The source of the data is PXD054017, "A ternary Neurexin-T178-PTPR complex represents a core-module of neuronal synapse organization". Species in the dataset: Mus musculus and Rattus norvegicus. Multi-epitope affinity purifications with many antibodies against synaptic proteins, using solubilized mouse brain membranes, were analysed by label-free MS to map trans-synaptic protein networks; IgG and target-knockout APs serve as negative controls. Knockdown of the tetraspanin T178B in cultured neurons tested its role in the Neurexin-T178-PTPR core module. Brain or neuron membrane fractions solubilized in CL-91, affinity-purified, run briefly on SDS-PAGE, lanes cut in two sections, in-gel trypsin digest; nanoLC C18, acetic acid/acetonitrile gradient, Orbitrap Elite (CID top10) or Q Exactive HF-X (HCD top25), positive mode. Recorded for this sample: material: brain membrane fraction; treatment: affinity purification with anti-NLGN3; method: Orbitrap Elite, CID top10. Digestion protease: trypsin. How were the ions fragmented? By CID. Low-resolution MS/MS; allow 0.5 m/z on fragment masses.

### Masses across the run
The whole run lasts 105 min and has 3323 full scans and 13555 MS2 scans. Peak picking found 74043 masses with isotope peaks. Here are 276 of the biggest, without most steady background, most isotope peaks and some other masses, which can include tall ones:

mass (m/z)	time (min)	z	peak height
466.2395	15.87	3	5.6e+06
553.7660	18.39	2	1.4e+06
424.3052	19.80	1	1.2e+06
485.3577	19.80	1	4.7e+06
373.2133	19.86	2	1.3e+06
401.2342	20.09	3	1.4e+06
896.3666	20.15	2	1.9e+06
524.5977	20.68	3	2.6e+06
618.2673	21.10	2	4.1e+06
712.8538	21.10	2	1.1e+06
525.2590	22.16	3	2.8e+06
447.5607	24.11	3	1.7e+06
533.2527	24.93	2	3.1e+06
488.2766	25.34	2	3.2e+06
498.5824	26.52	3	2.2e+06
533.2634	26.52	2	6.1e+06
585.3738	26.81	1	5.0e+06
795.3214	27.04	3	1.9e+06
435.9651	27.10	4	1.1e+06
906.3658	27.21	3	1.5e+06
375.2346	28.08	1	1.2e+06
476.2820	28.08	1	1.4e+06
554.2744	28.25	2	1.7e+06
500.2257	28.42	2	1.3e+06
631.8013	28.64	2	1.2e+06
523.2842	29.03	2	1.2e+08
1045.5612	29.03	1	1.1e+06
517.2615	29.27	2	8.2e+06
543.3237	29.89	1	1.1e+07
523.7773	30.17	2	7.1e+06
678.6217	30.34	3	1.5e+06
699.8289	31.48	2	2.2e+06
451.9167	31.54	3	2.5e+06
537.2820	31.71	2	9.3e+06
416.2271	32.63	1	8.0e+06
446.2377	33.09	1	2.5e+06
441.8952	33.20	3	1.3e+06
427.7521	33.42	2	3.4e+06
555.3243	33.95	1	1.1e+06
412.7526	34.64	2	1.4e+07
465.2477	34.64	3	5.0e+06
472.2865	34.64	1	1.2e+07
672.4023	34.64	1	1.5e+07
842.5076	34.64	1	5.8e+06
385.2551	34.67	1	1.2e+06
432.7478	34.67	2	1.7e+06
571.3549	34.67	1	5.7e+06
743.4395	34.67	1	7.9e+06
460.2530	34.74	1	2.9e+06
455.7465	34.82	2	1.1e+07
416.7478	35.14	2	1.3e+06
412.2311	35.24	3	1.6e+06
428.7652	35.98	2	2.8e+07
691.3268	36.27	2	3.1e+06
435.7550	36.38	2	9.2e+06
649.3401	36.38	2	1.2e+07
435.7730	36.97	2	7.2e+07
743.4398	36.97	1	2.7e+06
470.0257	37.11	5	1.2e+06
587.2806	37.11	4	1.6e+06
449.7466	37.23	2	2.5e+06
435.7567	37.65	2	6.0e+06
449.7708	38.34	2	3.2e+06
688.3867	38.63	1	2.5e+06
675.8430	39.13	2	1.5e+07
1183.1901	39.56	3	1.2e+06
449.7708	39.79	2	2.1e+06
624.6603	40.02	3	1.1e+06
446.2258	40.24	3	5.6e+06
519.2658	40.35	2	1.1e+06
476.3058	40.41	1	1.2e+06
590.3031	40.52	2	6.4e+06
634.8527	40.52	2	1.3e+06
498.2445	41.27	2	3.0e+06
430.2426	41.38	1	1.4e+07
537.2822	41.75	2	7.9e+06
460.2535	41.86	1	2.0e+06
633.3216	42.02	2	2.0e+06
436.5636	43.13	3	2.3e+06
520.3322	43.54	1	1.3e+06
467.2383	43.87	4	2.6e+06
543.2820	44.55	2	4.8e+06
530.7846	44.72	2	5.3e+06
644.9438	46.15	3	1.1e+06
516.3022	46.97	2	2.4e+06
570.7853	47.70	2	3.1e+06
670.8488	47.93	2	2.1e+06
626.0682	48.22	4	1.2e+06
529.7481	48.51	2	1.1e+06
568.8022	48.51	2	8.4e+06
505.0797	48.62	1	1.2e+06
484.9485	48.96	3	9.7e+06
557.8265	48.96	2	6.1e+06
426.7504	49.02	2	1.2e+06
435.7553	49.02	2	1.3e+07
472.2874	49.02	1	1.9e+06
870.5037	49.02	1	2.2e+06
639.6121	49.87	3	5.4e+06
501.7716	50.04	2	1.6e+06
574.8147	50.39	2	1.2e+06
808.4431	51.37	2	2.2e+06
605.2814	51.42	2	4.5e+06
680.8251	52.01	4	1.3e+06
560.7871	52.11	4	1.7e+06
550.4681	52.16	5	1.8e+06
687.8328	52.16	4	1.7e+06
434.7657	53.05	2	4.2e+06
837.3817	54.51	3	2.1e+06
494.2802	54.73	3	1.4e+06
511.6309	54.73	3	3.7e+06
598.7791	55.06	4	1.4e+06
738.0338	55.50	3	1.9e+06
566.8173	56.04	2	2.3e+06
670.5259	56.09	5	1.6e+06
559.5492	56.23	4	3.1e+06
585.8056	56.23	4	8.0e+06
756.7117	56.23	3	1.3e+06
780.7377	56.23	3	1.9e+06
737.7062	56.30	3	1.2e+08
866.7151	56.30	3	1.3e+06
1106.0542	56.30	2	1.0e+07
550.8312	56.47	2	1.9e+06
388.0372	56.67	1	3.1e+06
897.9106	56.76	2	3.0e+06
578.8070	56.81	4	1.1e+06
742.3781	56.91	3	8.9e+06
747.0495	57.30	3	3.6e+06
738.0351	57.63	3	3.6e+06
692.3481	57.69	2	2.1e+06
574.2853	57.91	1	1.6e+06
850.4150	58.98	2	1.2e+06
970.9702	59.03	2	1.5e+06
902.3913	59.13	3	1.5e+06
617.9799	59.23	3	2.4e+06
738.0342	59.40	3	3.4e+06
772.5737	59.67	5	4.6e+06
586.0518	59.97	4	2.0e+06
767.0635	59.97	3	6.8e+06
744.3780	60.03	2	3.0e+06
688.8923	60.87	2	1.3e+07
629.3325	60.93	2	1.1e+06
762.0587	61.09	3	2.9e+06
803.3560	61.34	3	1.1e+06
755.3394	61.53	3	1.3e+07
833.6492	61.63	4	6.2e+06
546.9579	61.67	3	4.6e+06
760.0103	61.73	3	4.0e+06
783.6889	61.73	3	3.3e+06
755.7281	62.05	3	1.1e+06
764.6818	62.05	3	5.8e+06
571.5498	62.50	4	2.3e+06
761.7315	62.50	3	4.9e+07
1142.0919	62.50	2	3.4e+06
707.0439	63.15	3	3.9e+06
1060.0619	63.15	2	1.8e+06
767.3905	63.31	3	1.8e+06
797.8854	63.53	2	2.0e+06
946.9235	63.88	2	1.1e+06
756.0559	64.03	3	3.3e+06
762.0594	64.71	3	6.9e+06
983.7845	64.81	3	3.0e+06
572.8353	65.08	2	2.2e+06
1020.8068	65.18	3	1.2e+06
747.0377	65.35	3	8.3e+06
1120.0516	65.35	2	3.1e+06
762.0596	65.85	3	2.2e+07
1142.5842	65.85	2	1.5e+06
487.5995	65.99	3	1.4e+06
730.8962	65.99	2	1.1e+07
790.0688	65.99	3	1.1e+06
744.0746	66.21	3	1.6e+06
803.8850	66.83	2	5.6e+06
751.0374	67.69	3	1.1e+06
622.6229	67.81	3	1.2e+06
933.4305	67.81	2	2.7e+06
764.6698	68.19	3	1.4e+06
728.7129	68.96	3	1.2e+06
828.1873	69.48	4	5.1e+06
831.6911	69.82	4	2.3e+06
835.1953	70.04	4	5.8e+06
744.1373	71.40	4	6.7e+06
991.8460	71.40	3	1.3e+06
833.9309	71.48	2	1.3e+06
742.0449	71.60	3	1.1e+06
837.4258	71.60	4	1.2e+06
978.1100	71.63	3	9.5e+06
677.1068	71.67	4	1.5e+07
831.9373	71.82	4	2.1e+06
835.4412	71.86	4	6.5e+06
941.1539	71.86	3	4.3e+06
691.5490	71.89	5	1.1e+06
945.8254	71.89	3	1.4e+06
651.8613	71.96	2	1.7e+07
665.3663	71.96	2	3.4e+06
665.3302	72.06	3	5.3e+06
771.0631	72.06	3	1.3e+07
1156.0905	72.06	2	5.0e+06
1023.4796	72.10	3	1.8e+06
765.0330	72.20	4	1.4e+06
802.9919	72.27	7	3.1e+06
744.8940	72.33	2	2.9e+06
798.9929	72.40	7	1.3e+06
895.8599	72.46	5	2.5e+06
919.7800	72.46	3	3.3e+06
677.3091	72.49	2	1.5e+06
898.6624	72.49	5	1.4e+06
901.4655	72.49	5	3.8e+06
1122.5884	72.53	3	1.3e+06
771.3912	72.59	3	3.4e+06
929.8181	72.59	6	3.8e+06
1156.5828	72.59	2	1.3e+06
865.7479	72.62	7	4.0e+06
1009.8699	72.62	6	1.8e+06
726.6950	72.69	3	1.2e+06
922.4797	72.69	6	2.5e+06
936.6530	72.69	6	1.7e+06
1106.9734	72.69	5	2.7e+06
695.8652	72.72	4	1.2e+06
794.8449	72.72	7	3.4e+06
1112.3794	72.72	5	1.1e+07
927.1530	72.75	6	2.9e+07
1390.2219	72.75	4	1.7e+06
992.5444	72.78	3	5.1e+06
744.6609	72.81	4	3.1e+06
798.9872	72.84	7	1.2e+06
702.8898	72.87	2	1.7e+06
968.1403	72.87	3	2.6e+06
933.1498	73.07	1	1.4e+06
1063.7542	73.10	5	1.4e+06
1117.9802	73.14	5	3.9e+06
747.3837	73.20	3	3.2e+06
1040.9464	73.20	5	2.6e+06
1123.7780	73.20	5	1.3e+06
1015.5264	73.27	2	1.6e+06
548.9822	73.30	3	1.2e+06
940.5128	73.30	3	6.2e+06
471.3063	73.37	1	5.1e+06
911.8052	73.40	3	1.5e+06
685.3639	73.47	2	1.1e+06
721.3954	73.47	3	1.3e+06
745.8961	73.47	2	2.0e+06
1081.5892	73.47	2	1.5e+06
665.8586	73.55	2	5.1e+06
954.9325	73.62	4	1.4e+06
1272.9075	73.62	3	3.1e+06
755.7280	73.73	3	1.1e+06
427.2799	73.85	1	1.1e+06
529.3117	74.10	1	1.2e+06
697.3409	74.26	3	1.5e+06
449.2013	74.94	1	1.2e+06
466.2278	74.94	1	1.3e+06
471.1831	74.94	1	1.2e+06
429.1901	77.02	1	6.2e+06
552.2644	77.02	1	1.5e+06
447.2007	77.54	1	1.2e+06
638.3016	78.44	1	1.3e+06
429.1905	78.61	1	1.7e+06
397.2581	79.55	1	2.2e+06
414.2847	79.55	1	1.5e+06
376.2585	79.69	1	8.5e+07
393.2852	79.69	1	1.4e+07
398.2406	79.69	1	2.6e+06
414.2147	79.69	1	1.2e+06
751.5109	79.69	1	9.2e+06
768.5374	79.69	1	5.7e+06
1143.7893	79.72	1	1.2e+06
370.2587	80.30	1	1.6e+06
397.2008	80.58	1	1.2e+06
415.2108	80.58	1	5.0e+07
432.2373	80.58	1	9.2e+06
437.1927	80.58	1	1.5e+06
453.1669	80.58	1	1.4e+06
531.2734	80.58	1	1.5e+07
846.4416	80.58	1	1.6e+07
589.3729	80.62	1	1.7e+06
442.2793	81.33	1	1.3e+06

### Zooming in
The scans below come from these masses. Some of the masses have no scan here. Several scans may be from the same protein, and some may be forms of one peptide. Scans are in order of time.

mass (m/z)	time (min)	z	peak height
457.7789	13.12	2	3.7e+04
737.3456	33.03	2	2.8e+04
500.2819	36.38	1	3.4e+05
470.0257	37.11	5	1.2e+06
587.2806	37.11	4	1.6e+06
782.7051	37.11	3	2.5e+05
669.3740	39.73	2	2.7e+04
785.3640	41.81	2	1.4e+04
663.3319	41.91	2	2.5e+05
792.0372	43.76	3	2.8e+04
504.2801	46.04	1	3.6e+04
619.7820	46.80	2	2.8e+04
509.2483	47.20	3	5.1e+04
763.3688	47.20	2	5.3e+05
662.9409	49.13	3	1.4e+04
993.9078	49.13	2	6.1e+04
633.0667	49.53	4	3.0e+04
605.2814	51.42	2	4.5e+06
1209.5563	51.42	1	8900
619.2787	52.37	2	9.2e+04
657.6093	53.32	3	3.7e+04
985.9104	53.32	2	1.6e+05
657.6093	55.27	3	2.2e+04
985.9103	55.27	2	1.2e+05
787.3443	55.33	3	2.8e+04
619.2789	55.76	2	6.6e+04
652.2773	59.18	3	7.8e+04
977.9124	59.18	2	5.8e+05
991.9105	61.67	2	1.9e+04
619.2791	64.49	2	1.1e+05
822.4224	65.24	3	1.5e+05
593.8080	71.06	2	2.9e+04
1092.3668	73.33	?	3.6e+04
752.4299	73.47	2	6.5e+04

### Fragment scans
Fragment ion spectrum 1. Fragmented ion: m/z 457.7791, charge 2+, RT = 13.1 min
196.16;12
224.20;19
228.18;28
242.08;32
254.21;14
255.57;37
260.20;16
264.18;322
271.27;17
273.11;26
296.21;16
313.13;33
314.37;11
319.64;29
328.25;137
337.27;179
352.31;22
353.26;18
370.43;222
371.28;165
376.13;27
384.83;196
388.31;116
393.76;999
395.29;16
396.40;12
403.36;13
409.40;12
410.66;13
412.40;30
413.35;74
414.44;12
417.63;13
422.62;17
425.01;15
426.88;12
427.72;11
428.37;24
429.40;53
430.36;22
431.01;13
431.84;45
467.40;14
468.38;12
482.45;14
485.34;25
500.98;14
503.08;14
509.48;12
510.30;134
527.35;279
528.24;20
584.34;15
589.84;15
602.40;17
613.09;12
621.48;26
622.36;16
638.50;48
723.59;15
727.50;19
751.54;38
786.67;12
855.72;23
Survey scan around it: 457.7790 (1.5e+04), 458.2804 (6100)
Sequence: RRVDQLK
Chance of being right: 0.85
Ion assignments: y2-H2O = 242.08; b4 2+ = 264.18; b2 = 313.13; b5 2+ = 328.25; y3-H2O = 370.43; b6 2+ = 384.83; y3 = 388.31; b3 = 412.40; y4-H2O = 485.34; b4-NH3 = 510.30; b4 = 527.35; b4 13C = 528.24; b5-NH3 = 638.50; b6-NH3 = 751.54

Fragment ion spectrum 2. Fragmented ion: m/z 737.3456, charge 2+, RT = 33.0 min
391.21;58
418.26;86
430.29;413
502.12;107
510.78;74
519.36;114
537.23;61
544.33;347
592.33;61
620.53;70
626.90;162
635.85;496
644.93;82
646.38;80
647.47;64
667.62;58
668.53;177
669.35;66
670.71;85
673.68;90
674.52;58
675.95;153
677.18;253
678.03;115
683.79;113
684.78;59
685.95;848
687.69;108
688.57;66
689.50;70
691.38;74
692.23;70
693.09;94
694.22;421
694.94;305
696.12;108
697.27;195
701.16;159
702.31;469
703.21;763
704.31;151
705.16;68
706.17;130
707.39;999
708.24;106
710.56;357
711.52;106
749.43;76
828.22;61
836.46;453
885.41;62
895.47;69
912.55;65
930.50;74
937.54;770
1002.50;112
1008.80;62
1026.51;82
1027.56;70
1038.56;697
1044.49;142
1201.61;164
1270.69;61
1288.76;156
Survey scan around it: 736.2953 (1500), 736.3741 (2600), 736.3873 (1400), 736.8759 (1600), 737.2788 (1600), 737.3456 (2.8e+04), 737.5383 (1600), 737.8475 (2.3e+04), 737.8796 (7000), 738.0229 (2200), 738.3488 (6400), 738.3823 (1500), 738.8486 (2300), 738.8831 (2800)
Sequence: ANSYTTEYNPSVK
Chance of being right: 0.99
Ion assignments: b4-H2O = 418.26; y4 = 430.29; y9-H2O 2+ = 510.78; b5-H2O = 519.36; b5 = 537.23; y5 = 544.33; y10-H2O 2+ = 592.33; y11 2+ = 644.93; y6-H2O = 689.50; y12-H2O 2+ = 693.09; y12 2+ = 702.31; y6 = 707.39; y6 13C = 708.24; b7-H2O = 749.43; y7 = 836.46; b8-H2O = 912.55; b8 = 930.50; y8 = 937.54; b9-H2O = 1026.51; y9 = 1038.56; b9 = 1044.49; y10 = 1201.61; y11-H2O = 1270.69; y11 = 1288.76

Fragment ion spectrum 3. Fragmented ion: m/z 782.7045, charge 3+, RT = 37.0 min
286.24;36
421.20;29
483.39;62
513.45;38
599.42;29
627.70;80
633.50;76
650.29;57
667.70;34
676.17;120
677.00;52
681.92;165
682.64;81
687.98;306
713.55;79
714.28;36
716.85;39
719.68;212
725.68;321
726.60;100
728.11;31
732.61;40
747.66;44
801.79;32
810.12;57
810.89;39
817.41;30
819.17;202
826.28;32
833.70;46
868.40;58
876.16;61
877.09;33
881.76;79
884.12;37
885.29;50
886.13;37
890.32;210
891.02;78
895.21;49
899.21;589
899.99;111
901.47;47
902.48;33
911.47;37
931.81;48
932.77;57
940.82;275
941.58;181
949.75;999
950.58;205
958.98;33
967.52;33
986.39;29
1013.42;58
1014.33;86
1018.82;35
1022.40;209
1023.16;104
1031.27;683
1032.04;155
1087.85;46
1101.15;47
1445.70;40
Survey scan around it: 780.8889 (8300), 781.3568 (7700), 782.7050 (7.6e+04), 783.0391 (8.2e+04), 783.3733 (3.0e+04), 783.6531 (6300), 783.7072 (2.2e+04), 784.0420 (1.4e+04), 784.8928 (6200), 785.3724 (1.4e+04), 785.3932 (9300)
Sequence: GDIYTC[Carbamidomethyl]SVVHEALHNHHTQK
Chance of being right: 0.99
Ion assignments: b3 = 286.24; y4 = 513.45; y5 = 650.29; y11 2+ = 676.17; y17-H2O 3+ = 681.92; y17 3+ = 687.98; y18-H2O 3+ or y18-NH3 3+ = 719.68; y18 3+ or y12 2+ = 725.68; y14 2+ = 819.17; y15-H2O 2+ or y15-NH3 2+ = 890.32; y15 2+ = 899.21; y7 = 901.47; y7 13C = 902.48; y16-H2O 2+ or y16-NH3 2+ = 940.82; y16 2+ = 949.75; y8 = 1014.33; y17-H2O 2+ or y17-NH3 2+ = 1022.40; y17 2+ = 1031.27; b13 = 1445.70

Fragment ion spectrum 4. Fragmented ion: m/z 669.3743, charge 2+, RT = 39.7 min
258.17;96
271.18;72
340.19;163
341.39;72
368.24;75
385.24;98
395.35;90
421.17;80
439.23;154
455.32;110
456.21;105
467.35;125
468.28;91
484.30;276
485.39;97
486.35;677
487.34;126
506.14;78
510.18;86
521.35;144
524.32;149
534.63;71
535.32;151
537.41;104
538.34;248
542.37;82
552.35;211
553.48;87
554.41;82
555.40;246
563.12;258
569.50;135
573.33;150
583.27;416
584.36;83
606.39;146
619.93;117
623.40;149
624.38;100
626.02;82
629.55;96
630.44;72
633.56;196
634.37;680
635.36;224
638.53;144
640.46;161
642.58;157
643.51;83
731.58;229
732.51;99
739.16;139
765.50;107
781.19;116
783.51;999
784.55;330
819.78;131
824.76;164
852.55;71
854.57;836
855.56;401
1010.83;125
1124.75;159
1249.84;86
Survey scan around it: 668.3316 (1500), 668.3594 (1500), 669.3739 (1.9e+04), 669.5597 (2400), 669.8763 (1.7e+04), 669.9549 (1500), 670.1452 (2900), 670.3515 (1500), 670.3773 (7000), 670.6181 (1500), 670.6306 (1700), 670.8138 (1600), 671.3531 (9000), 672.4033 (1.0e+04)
Sequence: VNNK[Formyl]ALPSPIEK
Chance of being right: 0.85
Ion assignments: y2-H2O = 258.17; b4-NH3 = 467.35; b4 = 484.30; b4 13C = 485.39; y4 = 486.35; y4 13C = 487.34; y9 2+ = 506.14; b5-H2O = 537.41; b5-NH3 = 538.34; b5 or y5-H2O = 555.40; y10 2+ = 563.12; y5 = 573.33; y11 2+ = 619.93; a6 = 640.46; b7 = 765.50; y7 = 783.51; y7 13C = 784.55; b8 = 852.55; y8 = 854.57; y8 13C = 855.56; y10 = 1124.75

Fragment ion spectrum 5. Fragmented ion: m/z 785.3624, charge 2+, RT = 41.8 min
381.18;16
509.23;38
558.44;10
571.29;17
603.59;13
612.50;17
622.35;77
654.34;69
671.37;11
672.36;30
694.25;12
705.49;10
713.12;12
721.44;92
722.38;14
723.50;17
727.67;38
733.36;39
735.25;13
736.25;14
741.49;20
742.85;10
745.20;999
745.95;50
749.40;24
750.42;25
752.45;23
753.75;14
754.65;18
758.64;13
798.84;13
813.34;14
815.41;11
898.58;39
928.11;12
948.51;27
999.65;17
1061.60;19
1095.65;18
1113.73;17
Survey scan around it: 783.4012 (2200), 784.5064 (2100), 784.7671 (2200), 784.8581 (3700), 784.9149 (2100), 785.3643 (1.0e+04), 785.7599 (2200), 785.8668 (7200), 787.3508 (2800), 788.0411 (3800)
Sequence: [Formyl]-DNAQNTLYLQM[Oxidation]SK
Chance of being right: 0.80
Ion assignments: y4 = 509.23; y5 = 622.35; b6-H2O = 654.34; b6 = 672.36; y7 = 898.58; b8 = 948.51

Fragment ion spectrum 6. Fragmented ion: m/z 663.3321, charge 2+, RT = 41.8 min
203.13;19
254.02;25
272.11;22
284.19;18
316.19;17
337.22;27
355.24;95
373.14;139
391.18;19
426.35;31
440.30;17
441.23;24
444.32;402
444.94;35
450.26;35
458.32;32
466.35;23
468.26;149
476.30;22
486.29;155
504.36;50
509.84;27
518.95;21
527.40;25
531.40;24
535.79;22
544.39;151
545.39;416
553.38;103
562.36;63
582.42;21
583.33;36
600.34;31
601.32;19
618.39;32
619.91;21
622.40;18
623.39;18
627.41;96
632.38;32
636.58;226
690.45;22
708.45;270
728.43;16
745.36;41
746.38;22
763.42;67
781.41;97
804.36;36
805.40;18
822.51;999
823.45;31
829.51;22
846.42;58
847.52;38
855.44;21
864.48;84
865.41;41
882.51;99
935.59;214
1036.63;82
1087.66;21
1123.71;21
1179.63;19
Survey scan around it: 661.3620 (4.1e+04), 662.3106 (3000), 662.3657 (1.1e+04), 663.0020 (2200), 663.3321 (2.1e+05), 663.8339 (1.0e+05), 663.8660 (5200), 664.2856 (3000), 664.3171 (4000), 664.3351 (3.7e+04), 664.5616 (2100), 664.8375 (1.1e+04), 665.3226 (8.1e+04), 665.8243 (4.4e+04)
Sequence: DSSTINYTPSLK
Chance of being right: 0.99
Ion assignments: b2 = 203.13; b3-H2O = 272.11; b4-H2O = 373.14; b4 = 391.18; y4-H2O = 426.35; y4 = 444.32; y8 2+ = 468.26; a5 = 476.30; b5-H2O = 486.29; b5 = 504.36; y9 2+ = 518.95; y5-H2O = 527.40; y5 = 545.39; y10-H2O 2+ = 553.38; y10 2+ = 562.36; b6-H2O = 600.34; b6 = 618.39; y6-H2O = 690.45; y6 = 708.45; b7-H2O = 763.42; b7 = 781.41; y7 = 822.51; y7 13C = 823.45; b8-H2O = 864.48; b8 = 882.51; y8 = 935.59; y9 = 1036.63; y10 = 1123.71; b11 = 1179.63

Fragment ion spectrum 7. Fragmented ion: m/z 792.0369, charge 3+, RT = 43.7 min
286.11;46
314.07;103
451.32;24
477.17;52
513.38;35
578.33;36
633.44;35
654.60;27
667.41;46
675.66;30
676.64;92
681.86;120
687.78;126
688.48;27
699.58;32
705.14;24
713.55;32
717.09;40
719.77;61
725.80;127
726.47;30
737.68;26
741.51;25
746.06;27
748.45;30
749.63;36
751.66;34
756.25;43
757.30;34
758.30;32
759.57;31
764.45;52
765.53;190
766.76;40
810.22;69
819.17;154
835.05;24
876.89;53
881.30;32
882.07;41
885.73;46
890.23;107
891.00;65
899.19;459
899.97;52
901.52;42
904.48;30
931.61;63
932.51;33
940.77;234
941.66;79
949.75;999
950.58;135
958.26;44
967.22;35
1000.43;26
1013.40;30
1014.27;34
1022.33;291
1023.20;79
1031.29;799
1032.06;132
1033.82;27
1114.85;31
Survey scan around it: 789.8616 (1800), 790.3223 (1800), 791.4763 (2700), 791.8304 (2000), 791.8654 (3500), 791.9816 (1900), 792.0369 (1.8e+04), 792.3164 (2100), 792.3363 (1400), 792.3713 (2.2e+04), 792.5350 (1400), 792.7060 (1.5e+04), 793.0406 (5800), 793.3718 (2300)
Compared with scan 3, the neutral mass is about 28.00 Da heavier. Recurring here: that scan's y4, y7, y11 2+, y14 2+, y15 2+, y16 2+, y17 2+ and y17 3+. Moved by the same mass: that scan's b3 to 314.07.
Sequence: [Formyl]-GDIYTC[Carbamidomethyl]SVVHEALHNHHTQK
Chance of being right: 0.80
Ion assignments: a3 = 286.11; b3 = 314.07; b4 = 477.17; y4 = 513.38; b5 = 578.33; y11 2+ = 676.64; y17-H2O 3+ = 681.86; y17 3+ = 687.78; y12 2+ = 725.80; y6 = 764.45; y14 2+ = 819.17; y15-H2O 2+ or y15-NH3 2+ = 890.23; y15 2+ = 899.19; y7 = 901.52; y16-H2O 2+ or y16-NH3 2+ = 940.77; y16 2+ = 949.75; y17-H2O 2+ or y17-NH3 2+ = 1022.33; y17 2+ = 1031.29

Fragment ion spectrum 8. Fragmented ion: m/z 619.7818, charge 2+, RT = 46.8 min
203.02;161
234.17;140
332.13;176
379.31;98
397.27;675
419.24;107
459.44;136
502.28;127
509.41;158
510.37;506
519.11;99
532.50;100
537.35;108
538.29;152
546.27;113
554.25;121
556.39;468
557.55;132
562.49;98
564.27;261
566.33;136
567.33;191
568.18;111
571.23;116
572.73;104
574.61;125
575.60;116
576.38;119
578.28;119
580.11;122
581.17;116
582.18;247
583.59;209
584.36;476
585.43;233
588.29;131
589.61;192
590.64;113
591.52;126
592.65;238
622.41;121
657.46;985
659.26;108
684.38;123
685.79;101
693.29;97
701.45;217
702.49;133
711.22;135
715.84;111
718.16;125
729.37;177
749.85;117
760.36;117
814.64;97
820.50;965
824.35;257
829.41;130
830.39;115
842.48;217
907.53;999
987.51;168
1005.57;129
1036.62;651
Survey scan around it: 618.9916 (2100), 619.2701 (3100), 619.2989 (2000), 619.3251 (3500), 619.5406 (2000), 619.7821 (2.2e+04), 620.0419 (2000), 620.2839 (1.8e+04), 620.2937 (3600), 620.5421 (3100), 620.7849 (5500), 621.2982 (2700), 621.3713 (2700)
Sequence: SDESYFLYSK
Chance of being right: 0.99
Ion assignments: b2 = 203.02; y2 = 234.17; b3 = 332.13; y3-H2O = 379.31; y3 = 397.27; b4 = 419.24; y4 = 510.37; b5-H2O = 564.27; y9 2+ = 576.38; b5 = 582.18; y5 = 657.46; b6 = 729.37; y6 = 820.50; b7-H2O = 824.35; b7 = 842.48; y7 = 907.53; b8-H2O = 987.51; b8 = 1005.57; y8 = 1036.62

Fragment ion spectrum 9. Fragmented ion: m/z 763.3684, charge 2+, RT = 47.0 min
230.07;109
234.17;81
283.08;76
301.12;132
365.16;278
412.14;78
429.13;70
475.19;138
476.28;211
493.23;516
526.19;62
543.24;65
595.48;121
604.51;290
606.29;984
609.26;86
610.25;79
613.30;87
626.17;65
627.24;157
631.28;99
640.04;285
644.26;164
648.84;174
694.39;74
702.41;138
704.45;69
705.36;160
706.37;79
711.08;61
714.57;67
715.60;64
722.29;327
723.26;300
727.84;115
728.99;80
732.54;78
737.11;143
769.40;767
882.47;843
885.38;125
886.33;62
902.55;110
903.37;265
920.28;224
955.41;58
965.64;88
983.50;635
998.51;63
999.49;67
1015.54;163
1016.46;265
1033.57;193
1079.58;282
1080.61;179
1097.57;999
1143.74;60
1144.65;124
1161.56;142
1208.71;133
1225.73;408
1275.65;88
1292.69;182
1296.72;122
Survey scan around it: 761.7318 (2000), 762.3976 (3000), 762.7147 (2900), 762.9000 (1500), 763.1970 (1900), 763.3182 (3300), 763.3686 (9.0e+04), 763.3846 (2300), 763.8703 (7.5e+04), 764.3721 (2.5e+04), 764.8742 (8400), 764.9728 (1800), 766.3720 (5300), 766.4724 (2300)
Sequence: DNAQNTLYLQMSK
Chance of being right: 0.99
Ion assignments: b2 = 230.07; y2 = 234.17; b3-H2O = 283.08; b3 = 301.12; y3 = 365.16; b4-NH3 = 412.14; b4 = 429.13; y4-H2O = 475.19; y4-NH3 = 476.28; y4 = 493.23; b5-NH3 = 526.19; b5 = 543.24; y5 = 606.29; y10 2+ = 613.30; b6-H2O = 626.17; b6-NH3 = 627.24; b6 = 644.26; y11 2+ = 648.84; y6 = 769.40; y7 = 882.47; b8-NH3 = 903.37; b8 = 920.28; y8 = 983.50; b9-H2O = 1015.54; b9-NH3 = 1016.46; b9 = 1033.57; y9-H2O = 1079.58; y9-H2O 13C = 1080.61; y9 = 1097.57; b10 = 1161.56; y10 = 1225.73; b11-NH3 = 1275.65; b11 = 1292.69; y11 = 1296.72

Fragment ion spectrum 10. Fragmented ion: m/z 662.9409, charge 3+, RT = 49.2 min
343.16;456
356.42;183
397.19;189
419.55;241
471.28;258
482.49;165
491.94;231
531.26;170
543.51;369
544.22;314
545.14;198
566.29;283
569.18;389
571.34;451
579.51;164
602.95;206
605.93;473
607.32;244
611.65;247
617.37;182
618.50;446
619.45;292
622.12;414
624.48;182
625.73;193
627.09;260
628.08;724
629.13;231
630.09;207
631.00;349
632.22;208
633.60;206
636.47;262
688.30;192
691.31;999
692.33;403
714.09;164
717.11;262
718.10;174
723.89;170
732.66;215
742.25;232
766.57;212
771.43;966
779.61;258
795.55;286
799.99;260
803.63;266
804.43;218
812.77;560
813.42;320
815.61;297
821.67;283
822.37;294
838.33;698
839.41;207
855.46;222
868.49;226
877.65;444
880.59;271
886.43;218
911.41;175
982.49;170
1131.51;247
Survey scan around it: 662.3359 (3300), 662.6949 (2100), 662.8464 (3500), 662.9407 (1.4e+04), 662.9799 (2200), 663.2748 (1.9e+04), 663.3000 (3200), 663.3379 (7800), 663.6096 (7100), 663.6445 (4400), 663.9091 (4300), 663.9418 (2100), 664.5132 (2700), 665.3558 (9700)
Sequence: NTEPVM[Oxidation]DSDGSFFM[Oxidation]YSK
Chance of being right: 0.99
Ion assignments: y3 = 397.19; y8 2+ = 491.94; y4 = 544.22; b6 = 688.30; y5 = 691.31; y5 13C = 692.33; y12 2+ = 723.89; y6 = 838.33; y6 13C = 839.41; b15-H2O 2+ = 868.49; b15 2+ = 877.65; y15 2+ = 886.43; y8 = 982.49

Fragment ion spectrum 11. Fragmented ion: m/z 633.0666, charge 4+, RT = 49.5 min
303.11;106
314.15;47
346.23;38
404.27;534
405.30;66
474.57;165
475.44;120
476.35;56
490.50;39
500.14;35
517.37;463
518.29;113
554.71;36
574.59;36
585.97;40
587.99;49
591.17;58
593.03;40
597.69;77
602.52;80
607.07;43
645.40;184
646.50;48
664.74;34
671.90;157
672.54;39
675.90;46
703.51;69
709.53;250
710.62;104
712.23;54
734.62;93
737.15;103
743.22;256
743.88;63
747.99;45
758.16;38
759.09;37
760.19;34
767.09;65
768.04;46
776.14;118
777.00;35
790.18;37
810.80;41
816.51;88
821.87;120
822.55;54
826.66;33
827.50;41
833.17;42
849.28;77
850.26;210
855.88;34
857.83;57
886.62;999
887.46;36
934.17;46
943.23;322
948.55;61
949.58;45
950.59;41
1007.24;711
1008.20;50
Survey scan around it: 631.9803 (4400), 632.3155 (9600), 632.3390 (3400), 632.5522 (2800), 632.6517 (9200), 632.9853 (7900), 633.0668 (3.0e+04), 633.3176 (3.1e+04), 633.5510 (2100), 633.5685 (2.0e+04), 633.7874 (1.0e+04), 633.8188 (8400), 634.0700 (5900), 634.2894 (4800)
Sequence: SKAEAESLYQSK[Formyl]YEELQITAGR
Chance of being right: 0.45
Other contenders: SKAEAESLYQS[Formyl]KYEELQITAGR (prob. 0.40)
Ion assignments, taking the likeliest candidate: y3 = 303.11; y4 = 404.27; y4 13C = 405.30; y5 = 517.37; y5 13C = 518.29; y6 = 645.40; y6 13C = 646.50; b17 3+ = 671.90; b18 3+ = 709.53; b19 3+ = 743.22; y13 2+ = 776.14; b8 = 816.51; b14 2+ = 821.87; b15 2+ = 886.62; b16 2+ = 943.23; b17 2+ = 1007.24

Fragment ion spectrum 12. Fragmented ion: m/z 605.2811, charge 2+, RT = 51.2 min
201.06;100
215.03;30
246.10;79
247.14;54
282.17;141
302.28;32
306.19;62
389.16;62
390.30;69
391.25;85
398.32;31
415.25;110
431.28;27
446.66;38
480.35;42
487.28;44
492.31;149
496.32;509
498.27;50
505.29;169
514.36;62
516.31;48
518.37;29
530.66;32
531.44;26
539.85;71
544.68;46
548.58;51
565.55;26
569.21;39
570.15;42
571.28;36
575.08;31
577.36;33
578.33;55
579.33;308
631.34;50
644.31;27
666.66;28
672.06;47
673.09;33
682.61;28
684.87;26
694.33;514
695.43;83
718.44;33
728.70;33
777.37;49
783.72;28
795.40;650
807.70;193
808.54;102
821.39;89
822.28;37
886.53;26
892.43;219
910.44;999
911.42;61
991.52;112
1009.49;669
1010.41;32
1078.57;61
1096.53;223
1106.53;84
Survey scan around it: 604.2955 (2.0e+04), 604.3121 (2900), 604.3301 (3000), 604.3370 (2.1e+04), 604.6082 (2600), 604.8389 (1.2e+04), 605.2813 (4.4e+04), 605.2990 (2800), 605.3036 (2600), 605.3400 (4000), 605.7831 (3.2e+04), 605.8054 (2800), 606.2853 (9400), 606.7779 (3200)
Sequence: LSVDTDSWMR
Chance of being right: 0.99
Ion assignments: b2 = 201.06; b3-H2O = 282.17; y2 = 306.19; b4 = 415.25; y3 = 492.31; y8-H2O 2+ = 496.32; b5-H2O = 498.27; y8 2+ = 505.29; b5 = 516.31; y4 = 579.33; b6 = 631.34; y5 = 694.33; y5 13C = 695.43; b7 = 718.44; y6-H2O = 777.37; y6 = 795.40; b8-H2O = 886.53; y7-H2O = 892.43; y7 = 910.44; y7 13C = 911.42; y8-H2O = 991.52; y8 = 1009.49; y8 13C = 1010.41; y9-H2O = 1078.57; y9 = 1096.53

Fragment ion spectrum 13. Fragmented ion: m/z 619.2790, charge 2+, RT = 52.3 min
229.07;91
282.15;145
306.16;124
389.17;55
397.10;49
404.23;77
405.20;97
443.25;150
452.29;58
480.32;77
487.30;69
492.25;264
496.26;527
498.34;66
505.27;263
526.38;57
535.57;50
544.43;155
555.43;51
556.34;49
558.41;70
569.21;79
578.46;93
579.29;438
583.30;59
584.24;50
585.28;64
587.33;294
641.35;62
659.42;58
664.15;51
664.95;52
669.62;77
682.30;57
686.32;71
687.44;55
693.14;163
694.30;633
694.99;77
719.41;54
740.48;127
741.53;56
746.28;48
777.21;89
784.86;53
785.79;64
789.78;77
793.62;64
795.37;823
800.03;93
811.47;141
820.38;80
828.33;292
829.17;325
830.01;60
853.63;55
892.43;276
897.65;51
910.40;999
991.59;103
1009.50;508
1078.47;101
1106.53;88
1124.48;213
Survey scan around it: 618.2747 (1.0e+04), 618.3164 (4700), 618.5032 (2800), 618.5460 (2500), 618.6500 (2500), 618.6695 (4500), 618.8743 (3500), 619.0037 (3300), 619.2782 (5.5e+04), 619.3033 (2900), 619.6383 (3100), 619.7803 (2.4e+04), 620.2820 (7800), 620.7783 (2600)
Relative to scan 12, the neutral mass is about 28.00 Da heavier. The peaks in common include that scan's y2, y3, y4, y5, y6, y7, y8 and y8 2+. Moved by the same mass: that scan's b2 to 229.07, b4 to 443.25, b5 to 544.43, b6 to 659.42, b7 to 746.28.
Sequence: [Formyl]-LSVDTDSWMR
Chance of being right: 0.60
Other contenders: LS[Formyl]VDTDSWMR (prob. 0.30)
Ion assignments, taking the likeliest candidate: b2 = 229.07; y2 = 306.16; b4 = 443.25; y3 = 492.25; y8-H2O 2+ = 496.26; y8 2+ = 505.27; b5-H2O = 526.38; b5 = 544.43; y4 = 579.29; b6-H2O = 641.35; b6 = 659.42; y5 = 694.30; b7 = 746.28; y6 = 795.37; y7-H2O = 892.43; y7 = 910.40; y8 = 1009.50; y9-H2O = 1078.47

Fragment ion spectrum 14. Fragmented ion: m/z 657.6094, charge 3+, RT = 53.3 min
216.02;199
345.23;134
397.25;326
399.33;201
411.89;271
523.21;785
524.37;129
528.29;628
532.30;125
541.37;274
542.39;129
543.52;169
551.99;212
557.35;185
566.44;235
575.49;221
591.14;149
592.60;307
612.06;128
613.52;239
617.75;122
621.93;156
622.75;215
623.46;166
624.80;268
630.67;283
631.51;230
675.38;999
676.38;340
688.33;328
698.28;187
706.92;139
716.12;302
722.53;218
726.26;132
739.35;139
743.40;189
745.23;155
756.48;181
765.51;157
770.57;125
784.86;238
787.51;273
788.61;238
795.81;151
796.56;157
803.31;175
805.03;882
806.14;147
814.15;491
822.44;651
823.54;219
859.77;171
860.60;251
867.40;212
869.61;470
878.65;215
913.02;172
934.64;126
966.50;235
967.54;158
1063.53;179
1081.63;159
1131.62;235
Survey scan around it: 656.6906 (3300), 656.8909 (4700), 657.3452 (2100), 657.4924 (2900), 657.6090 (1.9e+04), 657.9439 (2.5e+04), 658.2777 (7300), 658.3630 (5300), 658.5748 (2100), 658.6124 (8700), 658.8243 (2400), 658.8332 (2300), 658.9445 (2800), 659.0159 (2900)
Against scan 10, this peptide measures about 15.99 Da lighter. Shared peaks include that scan's b6 and y3. Shifted by that mass, divided by the ion's charge: that scan's b15 2+ to 869.61, y4 to 528.29, y5 to 675.38, y6 to 822.44, y8 to 966.50.
Sequence: NTEPVM[Oxidation]DSDGSFFMYSK
Chance of being right: 0.99
Ion assignments: b3 = 345.23; y3 = 397.25; y6 2+ = 411.89; y4 = 528.29; b5 or y9 2+ = 541.37; b11-H2O 2+ = 566.44; b11 2+ = 575.49; y5 = 675.38; y5 13C = 676.38; b6 = 688.33; y12 2+ = 716.12; b13 2+ = 722.53; y13 2+ = 765.51; b7 = 803.31; y14-H2O 2+ = 805.03; y14 2+ = 814.15; y6 = 822.44; y6 13C = 823.54; b15-H2O 2+ = 860.60; b15 2+ = 869.61; y15 2+ = 878.65; b16 2+ = 913.02; y8 = 966.50; y8 13C = 967.54; y9-H2O = 1063.53; y9 = 1081.63

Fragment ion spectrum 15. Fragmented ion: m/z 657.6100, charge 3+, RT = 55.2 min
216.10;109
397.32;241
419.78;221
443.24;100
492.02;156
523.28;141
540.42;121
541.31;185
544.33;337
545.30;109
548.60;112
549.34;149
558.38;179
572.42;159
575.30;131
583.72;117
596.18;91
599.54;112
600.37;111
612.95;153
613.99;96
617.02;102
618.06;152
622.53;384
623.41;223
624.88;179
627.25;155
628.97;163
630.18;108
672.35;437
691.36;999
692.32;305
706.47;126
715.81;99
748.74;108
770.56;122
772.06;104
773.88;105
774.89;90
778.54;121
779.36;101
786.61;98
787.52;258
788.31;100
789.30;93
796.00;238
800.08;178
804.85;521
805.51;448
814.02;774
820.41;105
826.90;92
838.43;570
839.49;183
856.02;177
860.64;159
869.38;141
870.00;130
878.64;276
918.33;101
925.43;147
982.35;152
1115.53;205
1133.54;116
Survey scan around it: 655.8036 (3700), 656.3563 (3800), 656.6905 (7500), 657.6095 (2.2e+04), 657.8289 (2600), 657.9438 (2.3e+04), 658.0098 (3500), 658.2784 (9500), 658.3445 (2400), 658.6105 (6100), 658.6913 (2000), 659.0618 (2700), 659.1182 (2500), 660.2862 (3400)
Same precursor as scan 14, but 2 min later. A modification may sit on another residue here, which would move the fragments between the two sites. Recurring here: that scan's y3, y12 2+, y14 2+ and y15 2+.
Sequence: NTEPVMDSDGSFFM[Oxidation]YSK
Chance of being right: 0.99
Ion assignments: b2 = 216.10; y3 = 397.32; y6 2+ = 419.78; y8 2+ = 492.02; b5-H2O = 523.28; b5 = 541.31; y4 = 544.33; y4 13C = 545.30; y9 2+ = 549.34; b11-H2O 2+ = 558.38; b6 = 672.35; y5 = 691.36; y5 13C = 692.32; y12 2+ = 715.81; y14-H2O 2+ = 804.85; y14 2+ = 814.02; y6-H2O = 820.41; y6 = 838.43; y6 13C = 839.49; b15 2+ or y15-H2O 2+ = 869.38; y15 2+ = 878.64; y7 = 925.43; b11 = 1133.54

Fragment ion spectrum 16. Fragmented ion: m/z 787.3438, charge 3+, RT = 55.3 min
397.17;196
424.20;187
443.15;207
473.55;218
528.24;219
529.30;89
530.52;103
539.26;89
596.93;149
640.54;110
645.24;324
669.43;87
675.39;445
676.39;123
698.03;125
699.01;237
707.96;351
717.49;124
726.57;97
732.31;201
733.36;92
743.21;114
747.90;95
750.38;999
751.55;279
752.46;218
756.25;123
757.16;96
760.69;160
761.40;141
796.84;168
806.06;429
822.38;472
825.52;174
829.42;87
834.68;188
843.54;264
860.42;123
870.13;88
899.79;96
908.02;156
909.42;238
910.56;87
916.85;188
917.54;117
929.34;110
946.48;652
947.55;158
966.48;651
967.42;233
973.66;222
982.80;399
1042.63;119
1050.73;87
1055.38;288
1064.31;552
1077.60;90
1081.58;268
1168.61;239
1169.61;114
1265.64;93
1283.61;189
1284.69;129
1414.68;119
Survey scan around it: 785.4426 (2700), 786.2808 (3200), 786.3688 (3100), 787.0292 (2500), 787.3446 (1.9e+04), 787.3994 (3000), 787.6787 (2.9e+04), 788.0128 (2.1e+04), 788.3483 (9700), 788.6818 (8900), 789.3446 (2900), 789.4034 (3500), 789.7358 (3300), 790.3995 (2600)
Against scan 14, this peptide measures about 389.20 Da heavier. The peaks in common include scan 14's y3, y4, y5, y6, y8 and y9. Moved by the same mass, divided by the ion's charge: that scan's b6 to 1077.60 (b9 here), b13 2+ to 916.85 (b16 2+ here), b15 2+ to 1064.31 (b18 2+ here).
Sequence: NYKNTEPVMDSDGSFFMYSK
Chance of being right: 0.99
Ion assignments: y3 = 397.17; b7 2+ = 424.20; y4 = 528.24; y4 13C = 529.30; b9 2+ = 539.26; b10 2+ = 596.93; b11 2+ = 640.54; y5 = 675.39; y5 13C = 676.39; b12 2+ = 698.03; y12 2+ = 707.96; b13-H2O 2+ = 717.49; b13 2+ = 726.57; b6-H2O = 732.31; b6 = 750.38; b6 13C = 751.55; y14 2+ = 806.06; y6 = 822.38; b7-H2O = 829.42; b15 2+ = 843.54; b16-H2O 2+ = 908.02; y7 = 909.42; y7 13C = 910.56; b16 2+ = 916.85; b8 = 946.48; b8 13C = 947.55; y8 = 966.48; y8 13C = 967.42; b17-H2O 2+ = 973.66; b17 2+ = 982.80; b18 2+ = 1064.31; b9 = 1077.60; y9 = 1081.58; y10 = 1168.61; y10 13C = 1169.61; y11 = 1283.61; y11 13C = 1284.69; y12 = 1414.68

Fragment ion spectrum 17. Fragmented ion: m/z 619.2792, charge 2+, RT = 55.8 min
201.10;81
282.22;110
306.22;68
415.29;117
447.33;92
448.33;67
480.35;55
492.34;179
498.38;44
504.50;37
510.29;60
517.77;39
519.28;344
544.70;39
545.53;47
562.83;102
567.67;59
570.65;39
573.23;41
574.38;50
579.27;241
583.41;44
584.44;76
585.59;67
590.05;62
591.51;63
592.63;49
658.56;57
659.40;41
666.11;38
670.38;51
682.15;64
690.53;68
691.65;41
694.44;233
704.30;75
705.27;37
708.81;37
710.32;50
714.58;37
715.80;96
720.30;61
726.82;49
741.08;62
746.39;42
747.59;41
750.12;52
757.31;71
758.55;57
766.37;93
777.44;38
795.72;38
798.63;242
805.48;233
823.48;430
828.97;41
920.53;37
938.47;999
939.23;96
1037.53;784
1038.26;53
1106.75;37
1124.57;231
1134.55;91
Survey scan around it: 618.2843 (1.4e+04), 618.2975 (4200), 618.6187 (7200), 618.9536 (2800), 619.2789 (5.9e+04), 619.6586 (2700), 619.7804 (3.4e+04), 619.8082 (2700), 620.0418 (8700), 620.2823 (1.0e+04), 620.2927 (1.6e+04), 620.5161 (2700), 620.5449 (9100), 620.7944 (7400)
Against scan 12, the neutral mass is about 28.00 Da heavier. Recurring here: that scan's b2, b4, y2, y3, y4 and y5. Moved by the same mass: scan 12's b6 to 659.40, b7 to 746.39, y6 to 823.48, y7 to 938.47, y8 to 1037.53.
Sequence: LSVDT[Formyl]DSWMR
Chance of being right: 0.90
Ion assignments: b2 = 201.10; b3-H2O = 282.22; y2 = 306.22; b4 = 415.29; y3 = 492.34; y8 2+ = 519.28; y9 2+ = 562.83; y4 = 579.27; b6 = 659.40; y5 = 694.44; b7 = 746.39; y6-H2O = 805.48; y6 = 823.48; y7-H2O = 920.53; y7 = 938.47; y8 = 1037.53; y9 = 1124.57

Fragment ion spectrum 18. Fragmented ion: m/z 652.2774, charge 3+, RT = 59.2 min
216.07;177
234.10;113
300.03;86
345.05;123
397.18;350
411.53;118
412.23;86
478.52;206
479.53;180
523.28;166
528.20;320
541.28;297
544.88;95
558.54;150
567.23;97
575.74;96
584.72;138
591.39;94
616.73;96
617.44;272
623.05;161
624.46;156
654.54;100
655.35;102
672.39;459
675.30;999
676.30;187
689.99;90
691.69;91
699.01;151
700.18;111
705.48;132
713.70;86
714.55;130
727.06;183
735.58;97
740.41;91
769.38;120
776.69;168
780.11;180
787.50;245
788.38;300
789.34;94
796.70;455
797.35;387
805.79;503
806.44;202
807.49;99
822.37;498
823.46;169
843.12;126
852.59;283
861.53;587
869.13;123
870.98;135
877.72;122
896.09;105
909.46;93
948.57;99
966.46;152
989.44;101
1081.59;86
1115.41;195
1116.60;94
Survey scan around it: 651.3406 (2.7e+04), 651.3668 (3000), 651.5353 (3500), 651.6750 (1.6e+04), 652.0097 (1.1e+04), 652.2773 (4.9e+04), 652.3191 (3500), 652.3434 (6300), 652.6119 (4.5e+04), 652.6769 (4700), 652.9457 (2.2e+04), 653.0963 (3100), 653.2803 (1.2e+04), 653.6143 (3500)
Relative to scan 14, this peptide measures about 16.00 Da lighter. The peaks in common include scan 14's b3, y3, y4, y5, y6, y8 and y9. Moved by the same mass, divided by the ion's charge: that scan's b6 to 672.39, b11 2+ to 567.23, b13 2+ to 714.55, b15 2+ to 861.53, y14 2+ to 805.79.
Sequence: NTEPVMDSDGSFFMYSK
Chance of being right: 0.99
Ion assignments: b2 = 216.07; y2 = 234.10; b3 = 345.05; y3 = 397.18; b5-H2O = 523.28; y4 = 528.20; b5 or y9 2+ = 541.28; b11 2+ = 567.23; y10 2+ = 584.72; b6 = 672.39; y5 = 675.30; y5 13C = 676.30; b13 2+ = 714.55; y14 2+ = 805.79; y6 = 822.37; y6 13C = 823.46; b15 2+ = 861.53; y7 = 909.46; y8 = 966.46; b9 = 989.44; y9 = 1081.59; b11-H2O = 1115.41; b11-H2O 13C = 1116.60

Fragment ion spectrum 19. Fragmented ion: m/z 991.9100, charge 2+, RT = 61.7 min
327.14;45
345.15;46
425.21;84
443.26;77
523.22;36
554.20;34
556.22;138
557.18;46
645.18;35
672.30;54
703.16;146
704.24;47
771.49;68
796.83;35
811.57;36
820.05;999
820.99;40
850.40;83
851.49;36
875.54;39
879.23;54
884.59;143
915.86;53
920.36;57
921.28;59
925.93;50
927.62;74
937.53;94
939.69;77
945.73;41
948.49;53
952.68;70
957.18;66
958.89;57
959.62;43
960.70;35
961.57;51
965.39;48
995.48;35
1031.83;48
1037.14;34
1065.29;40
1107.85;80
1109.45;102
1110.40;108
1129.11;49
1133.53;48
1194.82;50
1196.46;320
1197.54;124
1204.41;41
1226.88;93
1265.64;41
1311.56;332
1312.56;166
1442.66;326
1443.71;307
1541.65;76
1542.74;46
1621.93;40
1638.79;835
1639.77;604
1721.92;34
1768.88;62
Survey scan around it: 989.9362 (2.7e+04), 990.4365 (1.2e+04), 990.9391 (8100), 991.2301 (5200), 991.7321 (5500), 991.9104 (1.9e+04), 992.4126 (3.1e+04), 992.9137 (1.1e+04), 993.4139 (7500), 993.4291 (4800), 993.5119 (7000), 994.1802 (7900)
Compared with scan 18, the neutral mass is about 28.00 Da heavier. Recurring here: scan 18's b3 and b6. Moved by the same mass: scan 18's y4 to 556.22, y5 to 703.16, y6 to 850.40, y7 to 937.53, y9 to 1109.45.
Sequence: NTEPVMDSDGSFFMYS[Formyl]K
Chance of being right: 0.85
Ion assignments: b3-H2O = 327.14; b3 = 345.15; y3 or b4-NH3 = 425.21; b5-H2O = 523.22; y4 = 556.22; y4 13C = 557.18; b6 = 672.30; y5 = 703.16; y5 13C = 704.24; y13 2+ = 771.49; y14 2+ = 820.05; y6 = 850.40; y6 13C = 851.49; y15 2+ = 884.59; y7-NH3 = 920.36; y16-H2O 2+ = 925.93; y7 = 937.53; y9 = 1109.45; b11 = 1133.53; y10 = 1196.46; y10 13C = 1197.54; y11 = 1311.56; y11 13C = 1312.56; y12 = 1442.66; y12 13C = 1443.71; y14 = 1638.79; y14 13C = 1639.77

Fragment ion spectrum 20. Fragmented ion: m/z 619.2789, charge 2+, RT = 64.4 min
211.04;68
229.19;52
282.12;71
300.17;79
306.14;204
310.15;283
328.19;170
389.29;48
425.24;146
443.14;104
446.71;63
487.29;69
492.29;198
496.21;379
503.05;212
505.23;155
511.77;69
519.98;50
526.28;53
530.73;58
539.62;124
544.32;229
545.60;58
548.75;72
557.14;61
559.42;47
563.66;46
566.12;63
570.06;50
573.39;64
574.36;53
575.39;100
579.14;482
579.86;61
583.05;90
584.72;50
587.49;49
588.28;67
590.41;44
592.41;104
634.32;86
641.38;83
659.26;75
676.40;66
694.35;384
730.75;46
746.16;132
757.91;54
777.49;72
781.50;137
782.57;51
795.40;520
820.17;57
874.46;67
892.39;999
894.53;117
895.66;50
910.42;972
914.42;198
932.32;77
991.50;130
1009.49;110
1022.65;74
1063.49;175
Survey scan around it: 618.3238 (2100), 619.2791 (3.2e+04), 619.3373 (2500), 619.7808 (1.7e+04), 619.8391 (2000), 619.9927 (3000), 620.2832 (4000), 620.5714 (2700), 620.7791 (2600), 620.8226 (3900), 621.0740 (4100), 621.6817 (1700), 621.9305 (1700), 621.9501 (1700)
The same precursor as scan 17, but 9 min later. A modification may sit on another residue here, which would move the fragments between the two sites. Shared peaks include that scan's b6, y2, y3, y4 and y5.
Sequence: [Formyl]-LSVDTDSWMR
Chance of being right: 0.85
Ion assignments: b2 = 229.19; a3 = 300.17; y2 = 306.14; b3-H2O = 310.15; b3 = 328.19; b4-H2O = 425.24; b4 = 443.14; y3 = 492.29; y8-H2O 2+ = 496.21; y8 2+ = 505.23; b5-H2O = 526.28; b5 = 544.32; y9 2+ = 548.75; y4 = 579.14; b6-H2O = 641.38; b6 = 659.26; y5-H2O = 676.40; y5 = 694.35; y6 = 795.40; y7 = 910.42; b8-H2O = 914.42; b8 = 932.32; y8-H2O = 991.50; y8 = 1009.49; b9 = 1063.49

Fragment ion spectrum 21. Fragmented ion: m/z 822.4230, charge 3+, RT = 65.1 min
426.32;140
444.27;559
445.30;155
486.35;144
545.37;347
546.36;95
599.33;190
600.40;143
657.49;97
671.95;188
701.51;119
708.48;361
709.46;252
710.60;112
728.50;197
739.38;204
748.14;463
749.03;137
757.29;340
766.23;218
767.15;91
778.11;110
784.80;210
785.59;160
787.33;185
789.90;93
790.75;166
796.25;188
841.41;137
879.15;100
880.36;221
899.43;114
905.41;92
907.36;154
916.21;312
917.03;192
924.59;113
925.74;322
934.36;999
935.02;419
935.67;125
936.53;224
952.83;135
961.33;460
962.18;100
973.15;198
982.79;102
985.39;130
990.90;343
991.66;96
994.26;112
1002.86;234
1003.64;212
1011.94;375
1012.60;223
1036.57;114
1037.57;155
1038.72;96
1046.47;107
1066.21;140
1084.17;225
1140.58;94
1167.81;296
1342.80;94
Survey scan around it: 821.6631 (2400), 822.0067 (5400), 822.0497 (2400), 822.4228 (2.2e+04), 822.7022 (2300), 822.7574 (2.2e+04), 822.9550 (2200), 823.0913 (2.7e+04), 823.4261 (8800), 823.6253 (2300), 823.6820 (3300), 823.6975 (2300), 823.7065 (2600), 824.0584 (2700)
Relative to scan 6, this peptide measures about 1139.60 Da heavier. Shared peaks include scan 6's y4, y5, y6, y8 and y9. Moved by the same mass: scan 6's b2 to 1342.80 (b12 here).
Sequence: GLEWIGEINKDSSTINYTPSLK
Chance of being right: 0.99
Ion assignments: y4-H2O = 426.32; y4 = 444.27; y4 13C = 445.30; b4 = 486.35; y5 = 545.37; y5 13C = 546.36; b5 = 599.33; b12 2+ = 671.95; y6 = 708.48; y14 2+ = 784.80; y15 2+ = 841.41; y16 2+ = 905.41; y17 2+ = 934.36; y8 = 935.67; b17 2+ = 961.33; y18 2+ = 990.90; b18 2+ = 1011.94; b9 = 1012.60; y9 = 1036.57; b10 = 1140.58; b12 = 1342.80

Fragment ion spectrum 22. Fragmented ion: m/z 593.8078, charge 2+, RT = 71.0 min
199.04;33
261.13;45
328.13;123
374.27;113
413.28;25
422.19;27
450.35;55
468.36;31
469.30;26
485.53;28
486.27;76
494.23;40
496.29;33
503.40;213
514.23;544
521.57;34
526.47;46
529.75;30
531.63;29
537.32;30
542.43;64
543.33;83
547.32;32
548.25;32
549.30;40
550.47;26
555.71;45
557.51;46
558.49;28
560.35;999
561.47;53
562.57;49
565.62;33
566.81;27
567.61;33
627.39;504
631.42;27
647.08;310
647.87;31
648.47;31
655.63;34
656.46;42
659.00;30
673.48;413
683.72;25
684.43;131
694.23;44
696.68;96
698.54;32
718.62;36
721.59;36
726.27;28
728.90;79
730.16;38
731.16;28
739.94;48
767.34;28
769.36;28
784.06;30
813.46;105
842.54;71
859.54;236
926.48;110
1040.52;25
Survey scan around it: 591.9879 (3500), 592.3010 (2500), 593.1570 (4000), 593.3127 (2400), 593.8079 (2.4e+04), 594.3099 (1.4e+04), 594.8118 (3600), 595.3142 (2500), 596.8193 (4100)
Sequence: [Formyl]-GLEWIGEINK
Chance of being right: 0.90
Ion assignments: y2 = 261.13; b3 = 328.13; y3 = 374.27; b4-H2O = 496.29; y4 = 503.40; b4 = 514.23; y5-NH3 = 543.33; y5 = 560.35; y5 13C = 561.47; b5 = 627.39; y6 = 673.48; b6 = 684.43; b7 = 813.46; y7-NH3 = 842.54; y7 = 859.54; b8 = 926.48; b9 = 1040.52

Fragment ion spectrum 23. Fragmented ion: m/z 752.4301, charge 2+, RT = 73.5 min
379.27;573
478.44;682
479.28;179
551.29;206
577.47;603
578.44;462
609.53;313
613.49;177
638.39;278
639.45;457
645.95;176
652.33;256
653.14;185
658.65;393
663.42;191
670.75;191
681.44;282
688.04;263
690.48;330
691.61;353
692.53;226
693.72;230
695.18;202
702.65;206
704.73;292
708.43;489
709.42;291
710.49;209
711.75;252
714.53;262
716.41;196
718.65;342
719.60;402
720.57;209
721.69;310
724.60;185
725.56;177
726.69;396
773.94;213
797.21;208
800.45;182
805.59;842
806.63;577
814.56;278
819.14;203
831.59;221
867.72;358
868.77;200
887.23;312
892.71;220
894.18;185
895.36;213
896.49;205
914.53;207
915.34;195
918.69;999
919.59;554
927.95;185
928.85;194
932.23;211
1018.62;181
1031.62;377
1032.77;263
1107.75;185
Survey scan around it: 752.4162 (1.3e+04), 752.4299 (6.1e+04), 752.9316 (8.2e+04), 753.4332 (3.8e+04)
Sequence: unknown

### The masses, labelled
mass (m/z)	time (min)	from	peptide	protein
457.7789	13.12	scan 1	RRVDQLK	KRT1 of Homo sapiens (or a close relative), a contaminant
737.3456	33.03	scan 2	ANSYTTEYNPSVK	Ig-like domain-containing protein (F1LWD0)
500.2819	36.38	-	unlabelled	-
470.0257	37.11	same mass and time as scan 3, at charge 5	GDIYTC[Carbamidomethyl]SVVHEALHNHHTQK	Ig gamma-2C chain C region (P20762)
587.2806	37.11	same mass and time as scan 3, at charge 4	GDIYTC[Carbamidomethyl]SVVHEALHNHHTQK	Ig gamma-2C chain C region (P20762)
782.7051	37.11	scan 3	GDIYTC[Carbamidomethyl]SVVHEALHNHHTQK	Ig gamma-2C chain C region (P20762)
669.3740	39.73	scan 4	VNNK[Formyl]ALPSPIEK	Igh-1a
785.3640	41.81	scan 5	[Formyl]-DNAQNTLYLQM[Oxidation]SK (uncertain)	Ig-like domain-containing protein (A0ABK0M4I6), if the peptide is right
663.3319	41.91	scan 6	DSSTINYTPSLK	Ig-like domain-containing protein (A0ABK0M4I6)
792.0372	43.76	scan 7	[Formyl]-GDIYTC[Carbamidomethyl]SVVHEALHNHHTQK (uncertain)	Ig gamma-2C chain C region (P20762), if the peptide is right
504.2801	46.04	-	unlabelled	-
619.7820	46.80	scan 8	SDESYFLYSK	Ig gamma-2C chain C region (P20762)
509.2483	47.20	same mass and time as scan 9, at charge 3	DNAQNTLYLQMSK	Ig-like domain-containing protein (A0ABK0M4I6)
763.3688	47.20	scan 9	DNAQNTLYLQMSK	Ig-like domain-containing protein (A0ABK0M4I6)
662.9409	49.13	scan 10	NTEPVM[Oxidation]DSDGSFFM[Oxidation]YSK	Igh-1a
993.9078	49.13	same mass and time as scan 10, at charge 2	NTEPVM[Oxidation]DSDGSFFM[Oxidation]YSK	Igh-1a
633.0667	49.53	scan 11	SKAEAESLYQSK[Formyl]YEELQITAGR (site uncertain)	KRT1 of Homo sapiens (or a close relative), a contaminant
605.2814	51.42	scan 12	LSVDTDSWMR	Ig gamma-2C chain C region (P20762)
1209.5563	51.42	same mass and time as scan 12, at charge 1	LSVDTDSWMR	Ig gamma-2C chain C region (P20762)
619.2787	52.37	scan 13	[Formyl]-LSVDTDSWMR (site uncertain)	Ig gamma-2C chain C region (P20762)
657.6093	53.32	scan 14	NTEPVM[Oxidation]DSDGSFFMYSK	Igh-1a
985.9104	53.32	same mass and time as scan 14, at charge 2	NTEPVM[Oxidation]DSDGSFFMYSK	Igh-1a
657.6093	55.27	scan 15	NTEPVMDSDGSFFM[Oxidation]YSK	Igh-1a
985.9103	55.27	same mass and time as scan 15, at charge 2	NTEPVMDSDGSFFM[Oxidation]YSK	Igh-1a
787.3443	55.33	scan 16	NYKNTEPVMDSDGSFFMYSK	Igh-1a
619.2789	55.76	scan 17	LSVDT[Formyl]DSWMR	Ig gamma-2C chain C region (P20762)
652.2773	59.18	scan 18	NTEPVMDSDGSFFMYSK	Igh-1a
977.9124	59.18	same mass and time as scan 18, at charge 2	NTEPVMDSDGSFFMYSK	Igh-1a
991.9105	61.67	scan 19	NTEPVMDSDGSFFMYS[Formyl]K	Igh-1a
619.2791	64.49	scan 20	[Formyl]-LSVDTDSWMR	Ig gamma-2C chain C region (P20762)
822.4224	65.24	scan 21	GLEWIGEINKDSSTINYTPSLK	Ig-like domain-containing protein (A0ABK0M4I6)
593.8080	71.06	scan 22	[Formyl]-GLEWIGEINK	Ig-like domain-containing protein (A0ABK0M4I6)
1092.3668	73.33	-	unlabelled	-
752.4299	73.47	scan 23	unlabelled	-

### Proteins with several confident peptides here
- Scans 1 and 11: 2 peptides of Keratin, type II cytoskeletal 1 (KRT1, P04264, Homo sapiens), a common contaminant. These scans cover residues 240-246 and 365-386 of its 644 residues.
- Scans 3, 8, 12, 13, 17 and 20: 3 peptides of Ig gamma-2C chain C region (P20762, Rattus norvegicus). These scans cover residues 282-321 of its 329 residues. Scan 7 may belong here too.
- Scans 4, 10, 14, 15, 16, 18 and 19: 3 peptides of Ig gamma-2B chain C region (Igh-1a, P20761, Rattus norvegicus). These scans cover residues 209-220 and 276-295 of its 333 residues.
- Scans 6, 9, 21 and 22: 4 peptides of Ig-like domain-containing protein (A0ABK0M4I6, Rattus norvegicus). These scans cover residues 44-65 and 73-85 of its 120 residues. Scan 5 may belong here too.